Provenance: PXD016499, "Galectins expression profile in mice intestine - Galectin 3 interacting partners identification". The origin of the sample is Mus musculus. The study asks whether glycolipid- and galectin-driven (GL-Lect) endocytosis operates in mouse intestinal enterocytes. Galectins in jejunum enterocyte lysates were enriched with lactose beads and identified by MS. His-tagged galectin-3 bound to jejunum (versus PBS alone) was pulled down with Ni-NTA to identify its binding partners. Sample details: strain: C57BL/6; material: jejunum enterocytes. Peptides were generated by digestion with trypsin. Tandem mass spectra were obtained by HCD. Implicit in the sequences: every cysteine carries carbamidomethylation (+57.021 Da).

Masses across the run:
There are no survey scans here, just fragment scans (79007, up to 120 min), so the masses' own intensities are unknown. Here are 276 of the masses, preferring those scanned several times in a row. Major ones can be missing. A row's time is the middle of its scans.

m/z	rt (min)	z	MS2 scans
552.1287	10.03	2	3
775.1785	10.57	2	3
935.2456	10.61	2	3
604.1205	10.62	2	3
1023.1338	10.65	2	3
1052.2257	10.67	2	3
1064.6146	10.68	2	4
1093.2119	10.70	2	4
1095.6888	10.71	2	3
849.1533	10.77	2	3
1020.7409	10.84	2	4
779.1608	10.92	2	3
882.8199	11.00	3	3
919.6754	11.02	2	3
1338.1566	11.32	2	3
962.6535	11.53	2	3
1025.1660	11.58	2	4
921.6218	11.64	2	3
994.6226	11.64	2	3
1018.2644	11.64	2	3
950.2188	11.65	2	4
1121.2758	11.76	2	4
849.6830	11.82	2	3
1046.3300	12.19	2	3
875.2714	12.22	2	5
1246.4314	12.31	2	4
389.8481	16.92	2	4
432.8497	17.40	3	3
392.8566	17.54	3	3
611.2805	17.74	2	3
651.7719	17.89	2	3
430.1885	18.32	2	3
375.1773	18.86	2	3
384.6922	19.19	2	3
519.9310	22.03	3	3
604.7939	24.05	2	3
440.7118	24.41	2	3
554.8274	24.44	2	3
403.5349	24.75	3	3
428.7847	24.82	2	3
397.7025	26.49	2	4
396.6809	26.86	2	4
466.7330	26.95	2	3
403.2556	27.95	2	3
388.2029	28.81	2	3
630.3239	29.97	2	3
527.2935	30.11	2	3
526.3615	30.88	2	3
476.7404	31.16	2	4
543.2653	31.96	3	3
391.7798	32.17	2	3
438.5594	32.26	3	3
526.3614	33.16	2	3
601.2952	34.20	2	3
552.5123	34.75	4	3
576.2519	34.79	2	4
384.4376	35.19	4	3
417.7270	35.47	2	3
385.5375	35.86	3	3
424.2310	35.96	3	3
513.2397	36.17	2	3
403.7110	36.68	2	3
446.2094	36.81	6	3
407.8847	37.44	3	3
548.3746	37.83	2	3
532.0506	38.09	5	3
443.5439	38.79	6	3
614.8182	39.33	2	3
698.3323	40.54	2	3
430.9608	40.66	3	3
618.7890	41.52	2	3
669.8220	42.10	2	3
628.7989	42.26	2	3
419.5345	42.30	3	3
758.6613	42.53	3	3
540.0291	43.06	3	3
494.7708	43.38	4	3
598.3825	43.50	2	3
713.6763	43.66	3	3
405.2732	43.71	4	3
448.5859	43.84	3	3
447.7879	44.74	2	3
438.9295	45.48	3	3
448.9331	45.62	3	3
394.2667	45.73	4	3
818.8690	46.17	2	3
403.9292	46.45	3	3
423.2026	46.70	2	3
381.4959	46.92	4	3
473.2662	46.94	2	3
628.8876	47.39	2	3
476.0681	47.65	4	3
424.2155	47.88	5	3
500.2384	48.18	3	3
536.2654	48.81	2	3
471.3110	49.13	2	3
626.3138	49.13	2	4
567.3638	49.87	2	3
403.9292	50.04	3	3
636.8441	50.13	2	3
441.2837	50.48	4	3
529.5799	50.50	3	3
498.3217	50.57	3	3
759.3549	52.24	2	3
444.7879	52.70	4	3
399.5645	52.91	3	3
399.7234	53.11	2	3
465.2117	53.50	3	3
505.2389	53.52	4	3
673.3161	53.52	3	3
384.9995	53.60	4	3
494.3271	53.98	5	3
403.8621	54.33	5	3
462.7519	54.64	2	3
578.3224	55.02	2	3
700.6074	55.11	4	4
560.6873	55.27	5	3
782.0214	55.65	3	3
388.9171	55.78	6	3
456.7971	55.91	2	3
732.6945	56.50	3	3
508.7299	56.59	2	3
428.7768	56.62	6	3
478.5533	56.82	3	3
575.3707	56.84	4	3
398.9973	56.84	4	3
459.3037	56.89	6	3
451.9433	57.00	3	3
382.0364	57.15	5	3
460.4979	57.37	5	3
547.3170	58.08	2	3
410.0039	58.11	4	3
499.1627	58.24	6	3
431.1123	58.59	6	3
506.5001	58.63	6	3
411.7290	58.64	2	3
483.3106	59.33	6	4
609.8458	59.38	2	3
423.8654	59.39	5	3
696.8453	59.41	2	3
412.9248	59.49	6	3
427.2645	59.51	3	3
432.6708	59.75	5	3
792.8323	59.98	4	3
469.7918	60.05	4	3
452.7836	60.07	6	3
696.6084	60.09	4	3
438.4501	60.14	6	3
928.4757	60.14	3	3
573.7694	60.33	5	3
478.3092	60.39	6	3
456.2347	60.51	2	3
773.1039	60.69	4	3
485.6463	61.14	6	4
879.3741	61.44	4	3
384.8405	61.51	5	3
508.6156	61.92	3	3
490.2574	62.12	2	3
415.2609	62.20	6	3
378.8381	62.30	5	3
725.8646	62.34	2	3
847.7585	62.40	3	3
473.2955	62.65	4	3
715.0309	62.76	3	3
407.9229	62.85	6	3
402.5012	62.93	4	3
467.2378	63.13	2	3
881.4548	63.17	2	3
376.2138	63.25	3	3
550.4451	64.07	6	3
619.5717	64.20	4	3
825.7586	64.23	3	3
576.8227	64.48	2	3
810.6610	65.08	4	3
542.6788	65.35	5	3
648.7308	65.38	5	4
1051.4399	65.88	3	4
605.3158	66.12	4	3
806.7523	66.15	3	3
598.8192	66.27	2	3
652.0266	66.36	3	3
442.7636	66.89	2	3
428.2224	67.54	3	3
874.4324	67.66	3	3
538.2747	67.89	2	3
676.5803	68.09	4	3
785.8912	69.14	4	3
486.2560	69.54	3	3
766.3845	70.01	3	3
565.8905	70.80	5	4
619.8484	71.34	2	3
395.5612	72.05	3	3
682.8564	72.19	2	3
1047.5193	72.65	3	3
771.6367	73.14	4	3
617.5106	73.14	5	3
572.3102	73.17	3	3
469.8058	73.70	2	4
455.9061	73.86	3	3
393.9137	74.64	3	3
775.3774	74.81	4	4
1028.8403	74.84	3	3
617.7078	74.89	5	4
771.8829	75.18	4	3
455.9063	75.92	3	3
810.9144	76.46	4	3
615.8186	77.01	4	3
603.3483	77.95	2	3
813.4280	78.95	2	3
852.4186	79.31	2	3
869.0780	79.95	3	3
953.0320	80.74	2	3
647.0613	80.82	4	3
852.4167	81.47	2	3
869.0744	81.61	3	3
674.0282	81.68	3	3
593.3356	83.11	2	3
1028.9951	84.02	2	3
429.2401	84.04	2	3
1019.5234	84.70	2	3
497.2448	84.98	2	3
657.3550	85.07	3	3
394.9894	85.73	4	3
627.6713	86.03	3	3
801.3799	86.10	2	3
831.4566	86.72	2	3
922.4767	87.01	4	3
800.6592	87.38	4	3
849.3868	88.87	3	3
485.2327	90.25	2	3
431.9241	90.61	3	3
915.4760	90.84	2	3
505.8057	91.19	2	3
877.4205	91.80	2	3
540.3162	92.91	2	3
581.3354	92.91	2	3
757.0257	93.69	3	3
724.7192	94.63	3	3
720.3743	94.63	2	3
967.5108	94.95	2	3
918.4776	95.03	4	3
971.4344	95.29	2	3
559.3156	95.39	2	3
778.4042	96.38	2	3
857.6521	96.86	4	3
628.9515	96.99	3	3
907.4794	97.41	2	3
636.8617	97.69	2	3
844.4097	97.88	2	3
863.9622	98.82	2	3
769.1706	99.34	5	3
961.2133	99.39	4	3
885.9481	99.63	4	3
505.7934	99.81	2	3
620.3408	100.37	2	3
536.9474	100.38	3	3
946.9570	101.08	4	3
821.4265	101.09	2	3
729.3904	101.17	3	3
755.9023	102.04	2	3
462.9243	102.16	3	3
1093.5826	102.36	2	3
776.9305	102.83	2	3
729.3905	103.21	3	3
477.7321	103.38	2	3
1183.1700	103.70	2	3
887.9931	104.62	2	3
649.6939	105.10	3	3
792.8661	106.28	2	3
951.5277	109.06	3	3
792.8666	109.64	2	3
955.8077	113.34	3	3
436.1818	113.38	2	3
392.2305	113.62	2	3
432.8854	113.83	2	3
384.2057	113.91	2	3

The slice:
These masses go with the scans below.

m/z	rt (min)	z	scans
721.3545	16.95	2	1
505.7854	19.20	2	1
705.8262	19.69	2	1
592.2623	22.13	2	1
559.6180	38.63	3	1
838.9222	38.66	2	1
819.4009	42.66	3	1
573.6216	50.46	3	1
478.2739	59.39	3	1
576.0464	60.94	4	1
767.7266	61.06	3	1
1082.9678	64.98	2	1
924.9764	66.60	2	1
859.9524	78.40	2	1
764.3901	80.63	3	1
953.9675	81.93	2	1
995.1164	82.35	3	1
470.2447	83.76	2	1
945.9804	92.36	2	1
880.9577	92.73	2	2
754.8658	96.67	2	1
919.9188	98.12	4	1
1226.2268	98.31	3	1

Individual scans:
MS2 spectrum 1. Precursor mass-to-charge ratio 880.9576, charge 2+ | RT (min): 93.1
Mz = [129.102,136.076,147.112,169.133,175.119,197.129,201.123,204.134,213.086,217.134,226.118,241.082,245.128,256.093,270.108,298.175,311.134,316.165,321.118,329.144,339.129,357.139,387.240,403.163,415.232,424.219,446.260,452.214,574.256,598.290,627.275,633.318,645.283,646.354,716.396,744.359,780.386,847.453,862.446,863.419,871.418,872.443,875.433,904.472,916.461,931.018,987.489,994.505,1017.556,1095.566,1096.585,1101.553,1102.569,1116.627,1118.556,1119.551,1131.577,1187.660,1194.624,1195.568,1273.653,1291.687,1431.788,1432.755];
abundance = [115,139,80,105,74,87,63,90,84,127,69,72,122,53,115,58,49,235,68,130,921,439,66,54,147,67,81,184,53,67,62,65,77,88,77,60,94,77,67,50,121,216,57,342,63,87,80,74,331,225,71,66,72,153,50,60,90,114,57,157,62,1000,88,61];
Hits:
1. [Acetyl]-ESAPFAVIGSNTVVEAK [strong]
Fragment matches: 904.472: y9, 1017.556: y10, 316.165: internal APF, 872.443: precursor-NH3²⁺, 1116.627: y11, 415.232: y8-H2O²⁺, 129.102: y1-H2O, 1187.660: y12, 1431.788: y14, 446.260: y4, 147.112: y1, 716.396: y14²⁺, 847.453: y8, 645.283: b6, 241.082: b2-H2O, 201.123: y2-NH3, 627.275: b6-H2O, 744.359: b7, 574.256: b5

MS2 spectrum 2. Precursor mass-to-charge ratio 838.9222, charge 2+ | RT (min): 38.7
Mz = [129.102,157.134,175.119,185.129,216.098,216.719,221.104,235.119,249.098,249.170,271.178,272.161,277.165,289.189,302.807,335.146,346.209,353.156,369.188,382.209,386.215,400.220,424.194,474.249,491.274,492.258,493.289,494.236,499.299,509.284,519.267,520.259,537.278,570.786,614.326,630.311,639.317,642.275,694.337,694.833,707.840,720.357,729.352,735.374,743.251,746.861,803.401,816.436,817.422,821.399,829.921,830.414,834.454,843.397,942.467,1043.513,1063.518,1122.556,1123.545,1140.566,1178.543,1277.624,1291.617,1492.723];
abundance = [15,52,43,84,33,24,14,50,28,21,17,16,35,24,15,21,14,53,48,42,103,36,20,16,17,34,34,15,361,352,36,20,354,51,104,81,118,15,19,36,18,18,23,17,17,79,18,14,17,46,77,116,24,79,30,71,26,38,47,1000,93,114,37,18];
Hits:
1. ALSQHPTVNDDLPNR [very strong]
Fragment matches: 1140.566: y10, 499.299: y4, 537.278: b5, 509.284: a5, 639.317: y11²⁺, 830.414: precursor-NH3²⁺, 1277.624: y11, 614.326: y5, 386.215: y3, 1178.543: b11, 185.129: b2, 630.311: y11-H2O²⁺, 746.861: y13²⁺, 843.397: y7, 829.921: precursor-H2O²⁺, 1043.513: y9, 353.156: internal SQH, 157.134: a2, 570.786: y10²⁺, 235.119: internal HP, 369.188: y3-NH3, 1123.545: y10-NH3, 175.119: y1, 382.209: b4-H2O, 1122.556: y10-H2O, 519.267: b5-H2O, 400.220: b4, 216.098: internal SQ, 942.467: y8, 1063.518: b10, 834.454: b8, 729.352: y6, 335.146: internal SQH-H2O, 694.337: y12-H2O²⁺, 803.401: y14²⁺, 1492.723: y13, 735.374: b7, 817.422: b8-NH3, 272.161: b3, 642.275: internal PTVNDD, 816.436: b8-H2O

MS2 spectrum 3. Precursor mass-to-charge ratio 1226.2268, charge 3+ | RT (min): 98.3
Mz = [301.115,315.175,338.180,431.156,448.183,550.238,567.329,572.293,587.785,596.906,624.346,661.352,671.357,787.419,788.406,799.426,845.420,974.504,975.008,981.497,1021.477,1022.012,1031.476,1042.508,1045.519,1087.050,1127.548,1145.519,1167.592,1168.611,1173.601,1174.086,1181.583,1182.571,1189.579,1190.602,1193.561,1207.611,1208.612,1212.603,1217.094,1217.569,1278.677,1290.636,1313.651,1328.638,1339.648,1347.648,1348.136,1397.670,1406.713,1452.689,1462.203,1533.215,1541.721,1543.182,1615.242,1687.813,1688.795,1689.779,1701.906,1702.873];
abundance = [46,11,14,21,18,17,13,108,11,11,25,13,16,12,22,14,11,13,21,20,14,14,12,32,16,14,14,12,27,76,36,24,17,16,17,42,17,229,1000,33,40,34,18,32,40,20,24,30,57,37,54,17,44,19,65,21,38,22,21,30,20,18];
Hits:
1. GNEFFCEVDEDYIQDKFNLTGLNEQVPHYR [strong]
Fragment matches: 572.293: y4, 1541.721: y25²⁺, 301.115: b3, 1313.651: y11, 1217.094: y20-NH3²⁺, 1615.242: y26²⁺, 1212.603: y10, 1042.508: y8, 1347.648: y22²⁺, 1688.795: y27²⁺, 431.156: b4-NH3, 1533.215: y25-NH3²⁺, 448.183: b4, 1452.689: y24-H2O²⁺, 671.357: y5, 799.426: y6, 338.180: y2

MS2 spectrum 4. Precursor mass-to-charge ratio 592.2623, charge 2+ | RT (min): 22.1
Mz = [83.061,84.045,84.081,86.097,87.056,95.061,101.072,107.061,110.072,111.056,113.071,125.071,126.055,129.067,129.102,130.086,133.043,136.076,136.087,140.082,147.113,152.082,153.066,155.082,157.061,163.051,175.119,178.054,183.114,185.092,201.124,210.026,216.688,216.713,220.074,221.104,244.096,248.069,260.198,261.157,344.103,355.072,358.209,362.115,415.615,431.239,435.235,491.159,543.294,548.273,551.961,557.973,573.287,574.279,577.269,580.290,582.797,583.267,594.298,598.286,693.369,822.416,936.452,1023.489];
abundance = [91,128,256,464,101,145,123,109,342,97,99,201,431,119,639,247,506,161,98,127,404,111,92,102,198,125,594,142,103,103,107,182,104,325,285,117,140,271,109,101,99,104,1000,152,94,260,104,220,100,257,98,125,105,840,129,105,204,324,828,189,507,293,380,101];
Hits:
1. CSNEVYQQR [very strong]
Fragment matches: 594.298: y4, 175.119: y1, 693.369: y5, 133.043: a1, 936.452: y7, 583.267: precursor-H2O²⁺, 822.416: y6, 220.074: a2, 248.069: b2, 431.239: y3, 491.159: b4, 136.076: Imm-Y, 362.115: b3, 577.269: y4-NH3, 84.045: Imm-E-H2O, 101.072: Imm-Q, 1023.489: y8, 87.056: Imm-N, 344.103: b3-H2O

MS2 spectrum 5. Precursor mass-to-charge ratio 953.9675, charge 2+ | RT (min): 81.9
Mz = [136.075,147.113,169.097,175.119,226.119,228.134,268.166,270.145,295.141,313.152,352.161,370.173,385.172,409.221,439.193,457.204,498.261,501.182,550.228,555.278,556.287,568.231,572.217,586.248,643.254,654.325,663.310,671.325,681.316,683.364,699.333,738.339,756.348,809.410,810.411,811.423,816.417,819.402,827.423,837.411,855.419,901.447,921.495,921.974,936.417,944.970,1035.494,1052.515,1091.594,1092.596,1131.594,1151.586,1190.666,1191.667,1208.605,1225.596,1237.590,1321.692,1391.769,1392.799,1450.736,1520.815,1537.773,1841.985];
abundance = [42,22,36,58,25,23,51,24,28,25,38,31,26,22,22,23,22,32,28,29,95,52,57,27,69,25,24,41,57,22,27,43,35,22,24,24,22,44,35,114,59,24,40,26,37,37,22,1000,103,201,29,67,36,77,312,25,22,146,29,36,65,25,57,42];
Hits:
1. GSGPASELGVPGQVDFYAR [very strong]
Fragment matches: 1052.515: y9, 1208.605: y11, 1321.692: y12, 837.411: b10-H2O, 556.287: y4, 1151.586: y10, 1450.736: y13, 855.419: b10, 175.119: y1, 681.316: b8-H2O, 1537.773: y14, 568.231: b7-H2O, 738.339: b9-H2O, 136.075: Imm-Y, 671.325: y5, 352.161: b5-H2O, 944.970: precursor-H2O²⁺, 169.097: internal PA, 827.423: a10, 756.348: b9, 370.173: b5, 555.278: internal PASELG, 586.248: b7, 699.333: b8, 385.172: internal PASE, 226.119: internal GPA, 313.152: internal SGPA, 457.204: b6, 228.134: internal QV, 1035.494: y9-NH3, 409.221: y3, 439.193: b6-H2O

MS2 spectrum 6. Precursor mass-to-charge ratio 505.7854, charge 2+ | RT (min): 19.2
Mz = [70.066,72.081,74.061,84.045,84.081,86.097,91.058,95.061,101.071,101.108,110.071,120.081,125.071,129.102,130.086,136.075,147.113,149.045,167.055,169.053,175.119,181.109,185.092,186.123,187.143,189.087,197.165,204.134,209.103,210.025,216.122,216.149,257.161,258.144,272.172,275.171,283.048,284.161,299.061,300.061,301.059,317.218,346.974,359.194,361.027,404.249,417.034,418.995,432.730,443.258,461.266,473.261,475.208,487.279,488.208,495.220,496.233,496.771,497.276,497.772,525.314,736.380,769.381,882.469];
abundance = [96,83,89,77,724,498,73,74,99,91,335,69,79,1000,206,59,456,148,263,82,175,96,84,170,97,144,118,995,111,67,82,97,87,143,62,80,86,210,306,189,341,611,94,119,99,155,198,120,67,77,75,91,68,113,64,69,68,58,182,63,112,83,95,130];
Hits:
1. KLEDHLQK [very strong]
Fragment matches: 129.102: y1-H2O, 84.081: Imm-K-NH3, 86.097: Imm-L/I, 147.113: y1, 110.071: Imm-H, 130.086: y1-NH3, 497.276: precursor-NH3²⁺, 258.144: y2-NH3, 882.469: y7, 525.314: y4, 101.071: Imm-Q, 769.381: y6, 101.108: a1, 257.161: y2-H2O, 275.171: y2, 84.045: Imm-E-H2O, 495.220: internal LEDH, 432.730: b7²⁺

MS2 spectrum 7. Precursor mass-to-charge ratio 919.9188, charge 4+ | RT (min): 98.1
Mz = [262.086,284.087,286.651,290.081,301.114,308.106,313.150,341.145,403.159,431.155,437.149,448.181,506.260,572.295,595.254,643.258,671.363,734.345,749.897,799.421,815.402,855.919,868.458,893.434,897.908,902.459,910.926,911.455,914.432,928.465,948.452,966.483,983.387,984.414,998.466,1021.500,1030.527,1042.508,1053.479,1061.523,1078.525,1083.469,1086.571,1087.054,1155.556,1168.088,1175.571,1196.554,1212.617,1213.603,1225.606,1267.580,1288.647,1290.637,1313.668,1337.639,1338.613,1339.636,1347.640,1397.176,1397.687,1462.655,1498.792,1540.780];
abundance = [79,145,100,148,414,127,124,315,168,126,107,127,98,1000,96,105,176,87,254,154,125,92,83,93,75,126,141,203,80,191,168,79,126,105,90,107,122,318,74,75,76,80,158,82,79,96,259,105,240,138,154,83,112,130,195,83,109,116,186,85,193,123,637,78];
Same neutral mass as scan 3, at another charge and at about the same time. Shared peaks include that scan's b4, y4, y5, y6, y8, y10, y11 and y22²⁺.
Hits:
1. GNEFFCEVDEDYIQDKFNLTGLNEQVPHYR [very strong]
Fragment matches: 572.295: y4, 301.114: b3, 1042.508: y8, 1212.617: y10, 911.455: y7-NH3, 1313.668: y11, 1397.687: y23²⁺ iso1, 928.465: y7, 1347.640: y22²⁺, 671.363: y5, 1086.571: y18²⁺, 1225.606: y20²⁺, 799.421: y6, 290.081: internal CE, 284.087: b3-NH3, 448.181: b4, 308.106: internal FC, 431.155: b4-NH3, 983.387: b8, 437.149: internal FCE, 1021.500: y17-NH3²⁺, 286.651: y4²⁺, 595.254: b5, 1168.088: y19²⁺, 1397.176: y23²⁺, 262.086: internal CE-CO, 1540.780: y13

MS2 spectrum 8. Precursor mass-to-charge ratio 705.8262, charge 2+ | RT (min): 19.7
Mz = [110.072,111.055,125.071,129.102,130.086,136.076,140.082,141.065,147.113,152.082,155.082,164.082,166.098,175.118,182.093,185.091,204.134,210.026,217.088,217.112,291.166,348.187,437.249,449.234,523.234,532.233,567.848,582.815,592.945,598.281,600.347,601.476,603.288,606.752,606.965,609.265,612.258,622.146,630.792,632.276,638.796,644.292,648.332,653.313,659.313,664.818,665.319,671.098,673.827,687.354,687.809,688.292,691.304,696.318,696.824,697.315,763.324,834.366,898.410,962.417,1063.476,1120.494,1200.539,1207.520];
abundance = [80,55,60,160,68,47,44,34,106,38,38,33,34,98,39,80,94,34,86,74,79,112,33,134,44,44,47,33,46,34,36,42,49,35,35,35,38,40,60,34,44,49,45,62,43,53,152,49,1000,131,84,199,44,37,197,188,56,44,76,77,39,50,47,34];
Hits:
1. RDLM[Oxidation]ACAQTGSGK [very strong]
Fragment matches: 673.827: precursor-CH4SO²⁺, 696.824: precursor-H2O²⁺, 697.315: precursor-NH3²⁺, 129.102: y1-H2O, 449.234: y5, 348.187: y4, 147.113: y1, 204.134: y2, 291.166: y3, 962.417: b8, 130.086: y1-NH3, 763.324: b6, 1120.494: b10, 603.288: b5, 1200.539: b12-CH4SO, 648.332: y7, 532.233: b9²⁺, 523.234: b9-H2O²⁺, 834.366: b7, 1063.476: b9, 1207.520: b11

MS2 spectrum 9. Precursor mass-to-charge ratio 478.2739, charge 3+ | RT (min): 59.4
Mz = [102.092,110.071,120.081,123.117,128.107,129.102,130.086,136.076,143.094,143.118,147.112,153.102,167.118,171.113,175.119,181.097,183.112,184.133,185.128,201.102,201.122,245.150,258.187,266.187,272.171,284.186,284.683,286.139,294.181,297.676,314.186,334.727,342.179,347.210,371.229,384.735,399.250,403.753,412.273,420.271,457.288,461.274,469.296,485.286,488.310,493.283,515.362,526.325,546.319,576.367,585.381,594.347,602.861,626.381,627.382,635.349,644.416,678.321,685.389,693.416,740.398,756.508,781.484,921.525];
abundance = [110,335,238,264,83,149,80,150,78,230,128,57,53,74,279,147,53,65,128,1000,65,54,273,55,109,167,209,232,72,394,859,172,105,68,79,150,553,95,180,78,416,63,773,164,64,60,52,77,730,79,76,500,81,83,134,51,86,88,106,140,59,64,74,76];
Hits:
1. [Acetyl]-WIGLDLVHGKPR [strong]
Fragment matches: 201.102: a1, 314.186: a2, 546.319: y10²⁺, 594.347: y5, 457.288: y4, 297.676: y5²⁺, 110.071: Imm-H, 175.119: y1, 286.139: internal GLD, 143.118: internal IG-CO, 693.416: y6, 272.171: y2, 342.179: b2, 403.753: y7²⁺, 602.861: y11²⁺, 921.525: y8, 171.113: internal IG, 347.210: y6²⁺, 740.398: b6

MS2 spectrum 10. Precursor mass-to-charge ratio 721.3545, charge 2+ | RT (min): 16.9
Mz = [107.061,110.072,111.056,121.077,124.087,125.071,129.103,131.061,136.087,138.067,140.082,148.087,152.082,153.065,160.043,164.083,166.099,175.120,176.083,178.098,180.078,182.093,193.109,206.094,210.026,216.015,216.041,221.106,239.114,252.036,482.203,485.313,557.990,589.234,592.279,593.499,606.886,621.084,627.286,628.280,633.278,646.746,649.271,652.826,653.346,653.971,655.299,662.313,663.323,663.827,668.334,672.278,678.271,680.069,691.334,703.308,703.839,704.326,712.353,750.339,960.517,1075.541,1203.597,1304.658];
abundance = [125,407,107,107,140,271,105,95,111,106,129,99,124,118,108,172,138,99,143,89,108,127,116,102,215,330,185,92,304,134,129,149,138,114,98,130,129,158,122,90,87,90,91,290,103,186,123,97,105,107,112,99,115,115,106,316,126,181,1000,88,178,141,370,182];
Hits:
1. HTQDATEKENLR [strong]
Fragment matches: 712.353: precursor-H2O²⁺, 110.072: Imm-H, 1203.597: y10, 239.114: b2, 652.826: y11²⁺, 1304.658: y11, 960.517: y8, 1075.541: y9, 482.203: b4, 175.120: y1, 221.106: b2-H2O

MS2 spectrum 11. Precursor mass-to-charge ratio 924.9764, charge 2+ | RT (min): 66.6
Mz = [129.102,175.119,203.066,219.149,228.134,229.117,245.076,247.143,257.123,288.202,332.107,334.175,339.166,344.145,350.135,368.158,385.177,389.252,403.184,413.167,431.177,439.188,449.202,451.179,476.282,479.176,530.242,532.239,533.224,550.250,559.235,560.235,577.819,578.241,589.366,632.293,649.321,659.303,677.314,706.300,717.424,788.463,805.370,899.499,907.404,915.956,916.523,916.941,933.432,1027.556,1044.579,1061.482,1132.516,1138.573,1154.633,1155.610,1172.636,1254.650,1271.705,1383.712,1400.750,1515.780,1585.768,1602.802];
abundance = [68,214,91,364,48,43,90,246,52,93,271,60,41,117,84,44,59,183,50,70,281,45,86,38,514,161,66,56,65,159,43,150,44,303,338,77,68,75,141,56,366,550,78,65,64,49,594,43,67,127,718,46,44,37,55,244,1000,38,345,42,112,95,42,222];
Hits:
1. VFSDEVQQQAQLSTIR [very strong]
Fragment matches: 1172.636: y10, 1044.579: y9, 916.523: y8, 788.463: y7, 476.282: y4, 717.424: y6, 219.149: a2, 1271.705: y11, 589.366: y5, 578.241: b5, 431.177: internal SDEV, 332.107: internal SDE, 247.143: b2, 1155.610: y10-NH3, 1602.802: y14, 175.119: y1, 389.252: y3, 479.176: internal FSDE, 550.250: a5, 560.235: b5-H2O, 677.314: b6, 1027.556: y9-NH3, 344.145: internal DEV, 1400.750: y12, 1515.780: y13, 288.202: y2, 203.066: internal SD, 245.076: internal DE, 449.202: b4, 350.135: internal FSD, 805.370: b7, 659.303: b6-H2O, 649.321: a6, 933.432: b8, 899.499: y8-NH3, 334.175: b3, 1154.633: y10-H2O, 257.123: internal QQ, 228.134: internal VQ, 1061.482: b9, 577.819: y10-H2O²⁺, 1132.516: b10, 229.117: internal EV, 1585.768: y14-NH3, 1383.712: y12-NH3

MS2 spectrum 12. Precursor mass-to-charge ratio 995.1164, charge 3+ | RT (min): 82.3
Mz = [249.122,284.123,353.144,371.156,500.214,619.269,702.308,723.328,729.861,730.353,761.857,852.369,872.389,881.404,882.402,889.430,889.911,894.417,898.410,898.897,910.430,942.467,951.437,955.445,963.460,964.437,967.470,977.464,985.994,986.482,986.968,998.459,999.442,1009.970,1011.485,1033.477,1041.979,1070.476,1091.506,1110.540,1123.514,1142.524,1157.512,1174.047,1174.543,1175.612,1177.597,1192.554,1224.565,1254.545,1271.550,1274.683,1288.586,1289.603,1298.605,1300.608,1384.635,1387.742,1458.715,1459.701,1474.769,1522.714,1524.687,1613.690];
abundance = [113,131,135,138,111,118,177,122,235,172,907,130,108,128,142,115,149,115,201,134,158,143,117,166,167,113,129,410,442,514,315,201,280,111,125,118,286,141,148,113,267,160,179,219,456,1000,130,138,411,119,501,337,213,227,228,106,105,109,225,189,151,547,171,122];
Hits:
1. EATSFTTYSSLSADPHNYTM[Oxidation]QEFALR [strong]
Fragment matches: 761.857: y12²⁺, 1522.714: y12, 1271.550: y10-NH3, 1174.543: y9, 1224.565: y21²⁺, 1041.979: y18²⁺, 1123.514: y19²⁺, 729.861: y12-CH4SO²⁺, 1289.603: y22-NH3²⁺, 1458.715: y12-CH4SO, 1174.047: y20²⁺, 1288.586: y10, 898.410: y15²⁺, 998.459: y17²⁺, 1157.512: y9-NH3, 910.430: y7, 889.911: y15-NH3²⁺, 1091.506: y19-CH4SO²⁺, 1192.554: y21-CH4SO²⁺, 371.156: b4-H2O, 284.123: b3-H2O, 1011.485: y8, 1033.477: y18-NH3²⁺, 619.269: b6-H2O

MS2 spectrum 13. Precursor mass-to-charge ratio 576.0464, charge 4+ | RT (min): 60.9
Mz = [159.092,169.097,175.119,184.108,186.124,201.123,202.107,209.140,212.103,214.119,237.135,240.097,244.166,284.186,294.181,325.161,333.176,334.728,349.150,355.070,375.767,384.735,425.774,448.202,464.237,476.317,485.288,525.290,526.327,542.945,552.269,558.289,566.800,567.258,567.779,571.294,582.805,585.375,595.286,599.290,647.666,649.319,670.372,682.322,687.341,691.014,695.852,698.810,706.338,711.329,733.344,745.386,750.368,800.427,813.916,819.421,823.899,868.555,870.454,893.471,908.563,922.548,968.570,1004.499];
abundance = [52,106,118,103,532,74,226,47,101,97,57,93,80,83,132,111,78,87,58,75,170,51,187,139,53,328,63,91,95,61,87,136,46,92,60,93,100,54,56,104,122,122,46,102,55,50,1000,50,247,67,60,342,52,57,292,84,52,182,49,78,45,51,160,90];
Hits:
1. NVFSNLHVPEDRPGWHGAIR [very strong]
Fragment matches: 695.852: y12²⁺, 186.124: a2, 745.386: y13²⁺, 813.916: y14²⁺, 647.666: y17³⁺, 175.119: y1, 582.805: y10²⁺, 214.119: b2, 525.290: y9²⁺, 893.471: y8, 542.945: y14³⁺, 349.150: internal FSN, 595.286: internal PEDRP, 687.341: y12-NH3²⁺, 464.237: y12³⁺, 159.092: Imm-W, 870.454: y15²⁺

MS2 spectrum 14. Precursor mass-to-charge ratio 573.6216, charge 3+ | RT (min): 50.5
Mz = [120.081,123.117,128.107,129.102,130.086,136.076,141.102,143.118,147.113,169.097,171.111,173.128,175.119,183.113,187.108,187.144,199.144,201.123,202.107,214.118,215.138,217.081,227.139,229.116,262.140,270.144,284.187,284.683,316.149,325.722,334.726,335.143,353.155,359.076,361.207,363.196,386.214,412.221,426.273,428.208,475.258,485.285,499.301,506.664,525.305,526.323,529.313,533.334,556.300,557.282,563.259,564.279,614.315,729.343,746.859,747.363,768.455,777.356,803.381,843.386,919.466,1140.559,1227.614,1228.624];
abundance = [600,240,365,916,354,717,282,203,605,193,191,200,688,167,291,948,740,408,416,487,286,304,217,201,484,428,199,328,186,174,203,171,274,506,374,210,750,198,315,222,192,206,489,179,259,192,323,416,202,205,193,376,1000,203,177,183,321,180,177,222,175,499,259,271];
Compared with scan 2, this peptide measures about 42.01 Da heavier. Recurring here: that scan's y1, y3, y4, y5, y6, y7, y10 and y13²⁺. Moved by the same mass: scan 2's b2 to 227.139.
Hits:
1. [Acetyl]-ALSQHPTVNDDLPNR [strong]
Fragment matches: 614.315: y5, 386.214: y3, 199.144: a2, 175.119: y1, 1140.559: y10, 499.301: y4, 353.155: internal SQH, 843.386: y7, 227.139: b2, 729.343: y6, 412.221: internal PTVN, 747.363: y13²⁺ iso1, 746.859: y13²⁺, 335.143: internal SQH-H2O

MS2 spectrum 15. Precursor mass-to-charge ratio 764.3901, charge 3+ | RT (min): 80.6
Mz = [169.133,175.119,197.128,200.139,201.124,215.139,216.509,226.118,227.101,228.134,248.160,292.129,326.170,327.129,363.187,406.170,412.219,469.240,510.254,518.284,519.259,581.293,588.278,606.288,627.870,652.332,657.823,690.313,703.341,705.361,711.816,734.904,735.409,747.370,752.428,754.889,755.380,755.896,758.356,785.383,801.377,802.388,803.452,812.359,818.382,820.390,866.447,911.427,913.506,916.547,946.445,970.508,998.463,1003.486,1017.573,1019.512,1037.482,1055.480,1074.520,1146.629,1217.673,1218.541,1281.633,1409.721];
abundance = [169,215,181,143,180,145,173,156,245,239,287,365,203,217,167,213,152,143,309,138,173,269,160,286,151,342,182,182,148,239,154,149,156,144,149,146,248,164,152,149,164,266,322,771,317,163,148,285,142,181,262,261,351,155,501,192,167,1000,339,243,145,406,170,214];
Hits:
1. QREEFQQQATELTAIIEEK [strong]
Fragment matches: 803.452: y7, 818.382: b6, 946.445: b7, 1146.629: y10, 690.313: b5, 916.547: y8, 866.447: y15-NH3²⁺, 1217.673: y11, 518.284: y4
Likely also present: YQNLSPVGSGAYGSVCAAFDTK/3 at m/z 764.69, with 248.160: y2, 292.129: b2, 363.187: y3, 510.254: y4, 519.259: b4, 581.293: y5, 606.288: b5, 652.332: y6, 703.341: b6, 812.359: y7, 911.427: y8, 998.463: y9, 1003.486: b10, 1055.480: y10, 1074.520: b11

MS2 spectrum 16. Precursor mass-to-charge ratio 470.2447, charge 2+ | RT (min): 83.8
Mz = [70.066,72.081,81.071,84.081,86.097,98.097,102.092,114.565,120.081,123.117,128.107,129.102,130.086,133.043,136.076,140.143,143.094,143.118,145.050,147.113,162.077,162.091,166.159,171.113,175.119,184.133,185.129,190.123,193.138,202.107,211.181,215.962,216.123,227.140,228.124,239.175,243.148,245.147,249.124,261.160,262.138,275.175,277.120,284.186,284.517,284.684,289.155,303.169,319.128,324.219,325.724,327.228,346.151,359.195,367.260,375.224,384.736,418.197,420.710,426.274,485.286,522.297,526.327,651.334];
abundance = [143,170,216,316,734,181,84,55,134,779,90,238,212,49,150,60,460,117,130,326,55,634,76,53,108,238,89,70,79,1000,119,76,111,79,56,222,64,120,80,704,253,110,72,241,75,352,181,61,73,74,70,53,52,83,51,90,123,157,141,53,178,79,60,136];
Hits:
1. [Delta:H(2)C(2)]-VYEFLDK [strong]
Fragment matches: 86.097: Imm-L/I, 261.160: a2, 147.113: y1, 84.081: Imm-K-NH3, 262.138: y2, 129.102: y1-H2O, 130.086: y1-NH3, 98.097: a1, 289.155: b2, 72.081: Imm-V, 418.197: b3, 136.076: Imm-Y, 651.334: y5, 120.081: Imm-F, 375.224: y3, 522.297: y4

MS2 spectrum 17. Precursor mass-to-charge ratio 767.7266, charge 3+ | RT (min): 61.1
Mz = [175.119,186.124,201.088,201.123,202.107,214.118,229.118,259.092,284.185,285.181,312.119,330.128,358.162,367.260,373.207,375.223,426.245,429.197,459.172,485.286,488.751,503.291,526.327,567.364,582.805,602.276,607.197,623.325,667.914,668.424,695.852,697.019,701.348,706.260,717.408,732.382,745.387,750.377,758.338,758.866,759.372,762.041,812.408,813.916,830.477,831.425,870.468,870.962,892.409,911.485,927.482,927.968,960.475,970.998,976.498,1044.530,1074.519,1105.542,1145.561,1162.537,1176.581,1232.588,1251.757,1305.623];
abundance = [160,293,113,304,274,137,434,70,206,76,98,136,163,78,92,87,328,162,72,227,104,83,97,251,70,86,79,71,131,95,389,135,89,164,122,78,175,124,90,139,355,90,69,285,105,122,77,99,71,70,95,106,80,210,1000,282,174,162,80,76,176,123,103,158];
Same neutral mass as scan 13, at another charge and at about the same time. The peaks in common include scan 13's b2, y1, y10²⁺, y12²⁺, y13²⁺ and y14²⁺.
Hits:
1. NVFSNLHVPEDRPGWHGAIR [strong]
Fragment matches: 695.852: y12²⁺, 186.124: a2, 813.916: y14²⁺, 1044.530: y18²⁺, 970.998: y17²⁺, 745.387: y13²⁺, 175.119: y1, 214.118: b2, 927.482: y16²⁺, 582.805: y10²⁺, 812.408: b7
Likely also present: VEEAEPEEFVVEK/2 at m/z 767.37, with 229.118: b2, 358.162: b3, 375.223: y3, 429.197: b4, 976.498: y8, 1105.542: y9, 1176.581: y10, 1305.623: y11

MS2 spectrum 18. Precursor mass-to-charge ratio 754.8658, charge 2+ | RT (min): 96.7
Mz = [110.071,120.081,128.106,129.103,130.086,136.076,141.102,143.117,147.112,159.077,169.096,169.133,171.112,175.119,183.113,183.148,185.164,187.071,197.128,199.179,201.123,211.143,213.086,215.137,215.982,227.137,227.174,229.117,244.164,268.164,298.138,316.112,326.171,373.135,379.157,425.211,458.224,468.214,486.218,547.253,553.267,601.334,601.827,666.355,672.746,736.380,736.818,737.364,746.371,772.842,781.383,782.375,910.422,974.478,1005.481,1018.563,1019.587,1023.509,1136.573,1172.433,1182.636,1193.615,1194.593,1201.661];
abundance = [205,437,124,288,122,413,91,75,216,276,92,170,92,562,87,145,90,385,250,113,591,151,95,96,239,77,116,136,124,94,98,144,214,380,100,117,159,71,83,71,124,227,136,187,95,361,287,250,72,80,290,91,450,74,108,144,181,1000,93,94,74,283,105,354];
Hits:
1. DAEGILEDLQSYR [very strong]
Fragment matches: 1023.509: y8, 175.119: y1, 910.422: y7, 136.076: Imm-Y, 187.071: b2, 373.135: b4, 781.383: y6, 1193.615: y10, 159.077: a2, 666.355: y5, 458.224: a5, 316.112: b3, 553.267: y4, 425.211: y3, 379.157: internal QSY, 486.218: b5

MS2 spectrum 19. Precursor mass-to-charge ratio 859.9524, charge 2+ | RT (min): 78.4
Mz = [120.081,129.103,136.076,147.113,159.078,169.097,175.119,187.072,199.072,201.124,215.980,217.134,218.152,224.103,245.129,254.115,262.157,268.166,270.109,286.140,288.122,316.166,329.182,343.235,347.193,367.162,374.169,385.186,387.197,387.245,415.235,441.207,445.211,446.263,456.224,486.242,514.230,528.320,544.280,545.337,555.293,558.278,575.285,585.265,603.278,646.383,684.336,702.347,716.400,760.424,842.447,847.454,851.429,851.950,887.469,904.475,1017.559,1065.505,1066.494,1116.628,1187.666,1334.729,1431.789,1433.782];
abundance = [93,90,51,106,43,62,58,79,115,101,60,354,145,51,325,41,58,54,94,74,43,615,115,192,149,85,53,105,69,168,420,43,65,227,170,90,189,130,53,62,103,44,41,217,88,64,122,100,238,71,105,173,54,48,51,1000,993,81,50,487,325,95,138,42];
Against scan 1, this peptide measures about 42.01 Da lighter. Recurring here: scan 1's y4, y8, y9, y10, y11, y12, y14 and y14²⁺. Shifted by that mass: scan 1's b6 to 603.278, b7 to 702.347.
Hits:
1. ESAPFAVIGSNTVVEAK [very strong]
Fragment matches: 904.475: y9, 1017.559: y10, 316.166: internal APF, 1116.628: y11, 415.235: internal PFAV, 217.134: internal PF-CO, 1187.666: y12, 245.129: internal PF, 716.400: y14²⁺, 446.263: y4, 585.265: b6-H2O, 514.230: b5-H2O, 847.454: y8, 347.193: y3, 218.152: y2, 1431.789: y14, 528.320: internal PFAVI, 684.336: b7-H2O, 199.072: b2-H2O, 329.182: y3-H2O, 147.113: y1, 201.124: y2-NH3, 702.347: b7, 1334.729: y13, 270.109: b3-H2O, 120.081: Imm-F, 129.103: y1-H2O, 603.278: b6, 367.162: b4-H2O, 760.424: y7, 646.383: y6, 169.097: internal AP, 159.078: internal SA, 288.122: b3, 575.285: a6

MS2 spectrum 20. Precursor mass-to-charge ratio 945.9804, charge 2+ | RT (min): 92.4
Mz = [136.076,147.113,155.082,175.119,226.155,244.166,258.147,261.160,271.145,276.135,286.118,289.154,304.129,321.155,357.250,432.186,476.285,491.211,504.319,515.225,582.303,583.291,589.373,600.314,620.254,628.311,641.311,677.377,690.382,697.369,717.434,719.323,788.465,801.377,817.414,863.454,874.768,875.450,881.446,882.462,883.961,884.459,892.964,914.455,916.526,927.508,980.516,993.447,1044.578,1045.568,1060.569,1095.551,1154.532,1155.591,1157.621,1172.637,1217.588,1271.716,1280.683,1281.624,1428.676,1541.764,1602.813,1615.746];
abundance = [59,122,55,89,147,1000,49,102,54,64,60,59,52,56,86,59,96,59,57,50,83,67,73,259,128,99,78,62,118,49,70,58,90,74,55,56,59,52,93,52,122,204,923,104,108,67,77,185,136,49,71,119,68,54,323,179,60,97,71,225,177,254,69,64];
Against scan 11, the neutral mass is about 42.01 Da heavier. The peaks in common include scan 11's y5, y6, y7, y8, y9, y10, y11 and y14. Shifted by that mass: scan 11's b2 to 289.154, b4 to 491.211, b5 to 620.254, b6 to 719.323.
Hits:
1. [Acetyl]-VFSDEVQQQAQLSTIR [strong]
Fragment matches: 1172.637: y10, 1044.578: y9, 620.254: b5, 916.526: y8, 261.160: a2, 1271.716: y11, 476.285: y4, 788.465: y7, 175.119: y1, 589.373: y5, 717.434: y6, 1602.813: y14, 289.154: b2, 491.211: b4, 719.323: b6, 271.145: b2-H2O, 1155.591: y10-NH3, 875.450: y15²⁺

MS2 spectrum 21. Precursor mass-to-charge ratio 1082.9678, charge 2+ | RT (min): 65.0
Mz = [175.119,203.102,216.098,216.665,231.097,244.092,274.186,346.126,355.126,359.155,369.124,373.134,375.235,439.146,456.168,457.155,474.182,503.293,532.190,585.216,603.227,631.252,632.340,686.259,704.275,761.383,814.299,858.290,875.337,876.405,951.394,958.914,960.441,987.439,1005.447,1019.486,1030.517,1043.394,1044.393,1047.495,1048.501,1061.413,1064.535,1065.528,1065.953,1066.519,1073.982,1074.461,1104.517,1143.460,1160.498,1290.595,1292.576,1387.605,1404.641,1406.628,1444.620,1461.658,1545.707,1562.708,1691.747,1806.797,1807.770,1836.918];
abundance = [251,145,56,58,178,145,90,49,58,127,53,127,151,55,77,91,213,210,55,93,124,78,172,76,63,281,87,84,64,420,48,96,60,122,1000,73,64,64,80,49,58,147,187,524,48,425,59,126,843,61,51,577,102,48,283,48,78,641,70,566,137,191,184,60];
Hits:
1. TEQDETGNWVEDEEQTVR [very strong]
Fragment matches: 1005.447: y8, 1104.517: y9, 1461.658: y12, 1290.595: y10, 1562.708: y13, 876.405: y7, 1404.641: y11, 761.383: y6, 175.119: y1, 474.182: b4, 503.293: y4, 231.097: b2, 632.340: y5, 375.235: y3, 1061.413: b9, 203.102: a2, 244.092: internal QD, 1691.747: y14, 359.155: b3, 373.134: internal EQD, 1074.461: precursor-NH3²⁺, 603.227: b5, 987.439: y8-H2O, 958.914: y16-H2O²⁺, 585.216: b5-H2O, 457.155: b4-NH3, 274.186: y2, 1044.393: b9-NH3, 1444.620: y12-NH3, 456.168: b4-H2O, 686.259: b6-H2O, 875.337: b8, 704.275: b6, 1143.460: b10-NH3, 355.126: internal EQD-H2O, 216.098: internal QD-CO, 346.126: internal DET, 1387.605: y11-NH3

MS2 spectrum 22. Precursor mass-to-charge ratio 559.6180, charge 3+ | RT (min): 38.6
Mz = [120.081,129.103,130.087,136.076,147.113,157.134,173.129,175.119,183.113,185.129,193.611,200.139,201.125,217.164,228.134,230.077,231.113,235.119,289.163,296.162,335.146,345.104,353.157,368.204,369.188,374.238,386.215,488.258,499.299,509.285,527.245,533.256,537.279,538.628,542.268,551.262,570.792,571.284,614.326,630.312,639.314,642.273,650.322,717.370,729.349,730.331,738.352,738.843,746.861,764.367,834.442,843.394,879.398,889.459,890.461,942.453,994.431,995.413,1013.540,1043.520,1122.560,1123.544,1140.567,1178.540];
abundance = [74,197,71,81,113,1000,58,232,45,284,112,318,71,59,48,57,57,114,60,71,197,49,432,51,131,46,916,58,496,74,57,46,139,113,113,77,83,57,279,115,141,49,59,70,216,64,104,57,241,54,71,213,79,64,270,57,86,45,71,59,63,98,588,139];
Same neutral mass as scan 2, in a different charge state and at about the same time. Recurring here: that scan's y5, y6, y7, y9, y10, y10²⁺, y11²⁺ and y13²⁺.
Hits:
1. ALSQHPTVNDDLPNR [very strong]
Fragment matches: 157.134: a2, 386.215: y3, 1140.567: y10, 499.299: y4, 353.157: internal SQH, 185.129: b2, 614.326: y5, 746.861: y13²⁺, 175.119: y1, 729.349: y6, 843.394: y7, 335.146: internal SQH-H2O, 639.314: y11²⁺, 1178.540: b11, 537.279: b5, 369.188: y3-NH3, 630.312: y11-H2O²⁺, 235.119: internal HP, 193.611: y3²⁺, 738.352: y13-NH3²⁺, 1123.544: y10-NH3, 570.792: y10²⁺, 509.285: a5, 201.125: internal LS, 834.442: b8, 717.370: b7-H2O, 1122.560: y10-H2O, 289.163: y2, 1043.520: y9, 173.129: internal LS-CO, 527.245: internal PTVND, 230.077: internal ND, 368.204: y3-H2O, 345.104: internal NDD, 642.273: internal PTVNDD, 183.113: internal LS-H2O

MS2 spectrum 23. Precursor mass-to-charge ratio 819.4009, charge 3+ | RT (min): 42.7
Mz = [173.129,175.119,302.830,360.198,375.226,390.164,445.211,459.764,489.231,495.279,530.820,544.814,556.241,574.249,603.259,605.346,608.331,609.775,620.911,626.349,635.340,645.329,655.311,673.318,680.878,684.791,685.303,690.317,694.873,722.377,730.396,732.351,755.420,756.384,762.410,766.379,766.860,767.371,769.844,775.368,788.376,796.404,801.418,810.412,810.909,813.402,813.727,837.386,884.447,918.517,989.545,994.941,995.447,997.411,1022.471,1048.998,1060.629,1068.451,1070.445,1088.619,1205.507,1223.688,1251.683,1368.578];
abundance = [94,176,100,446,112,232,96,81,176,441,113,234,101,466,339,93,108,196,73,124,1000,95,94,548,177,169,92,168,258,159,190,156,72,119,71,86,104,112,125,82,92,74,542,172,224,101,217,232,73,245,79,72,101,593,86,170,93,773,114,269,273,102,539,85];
Hits:
1. LVVRPHTDAVYHACFSQDGQR [very strong]
Fragment matches: 1068.451: y9, 997.411: y8, 1251.683: b11, 360.198: y3, 495.279: b9²⁺, 603.259: y10²⁺, 1205.507: y10, 1088.619: b10, 694.873: b12²⁺, 918.517: b8, 544.814: b10²⁺, 837.386: y7, 810.909: b14²⁺ iso1, 813.727: precursor-NH3³⁺, 730.396: b13²⁺, 175.119: y1, 810.412: b14²⁺, 1048.998: b18²⁺, 684.791: y11²⁺, 690.317: y6, 769.844: y13²⁺, 626.349: b11²⁺, 1223.688: a11, 995.447: y17²⁺ iso1, 813.402: precursor-H2O³⁺, 1060.629: a10, 1368.578: y11, 459.764: b8²⁺, 989.545: b9, 994.941: y17²⁺

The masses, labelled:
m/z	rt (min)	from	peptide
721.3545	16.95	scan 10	HTQDATEKENLR
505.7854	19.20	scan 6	KLEDHLQK
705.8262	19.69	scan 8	RDLM[Oxidation]ACAQTGSGK
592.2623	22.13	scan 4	CSNEVYQQR
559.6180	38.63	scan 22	ALSQHPTVNDDLPNR
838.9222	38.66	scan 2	ALSQHPTVNDDLPNR
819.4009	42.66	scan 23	LVVRPHTDAVYHACFSQDGQR
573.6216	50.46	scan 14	[Acetyl]-ALSQHPTVNDDLPNR
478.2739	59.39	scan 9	[Acetyl]-WIGLDLVHGKPR
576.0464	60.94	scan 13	NVFSNLHVPEDRPGWHGAIR
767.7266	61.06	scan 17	NVFSNLHVPEDRPGWHGAIR
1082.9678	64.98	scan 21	TEQDETGNWVEDEEQTVR
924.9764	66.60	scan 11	VFSDEVQQQAQLSTIR
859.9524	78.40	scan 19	ESAPFAVIGSNTVVEAK
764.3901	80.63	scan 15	QREEFQQQATELTAIIEEK
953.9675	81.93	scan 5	GSGPASELGVPGQVDFYAR
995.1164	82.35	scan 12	EATSFTTYSSLSADPHNYTM[Oxidation]QEFALR
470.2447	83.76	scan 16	[Delta:H(2)C(2)]-VYEFLDK
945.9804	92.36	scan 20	[Acetyl]-VFSDEVQQQAQLSTIR
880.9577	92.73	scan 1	[Acetyl]-ESAPFAVIGSNTVVEAK
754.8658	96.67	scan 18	DAEGILEDLQSYR
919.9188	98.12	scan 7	GNEFFCEVDEDYIQDKFNLTGLNEQVPHYR
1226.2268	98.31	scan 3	GNEFFCEVDEDYIQDKFNLTGLNEQVPHYR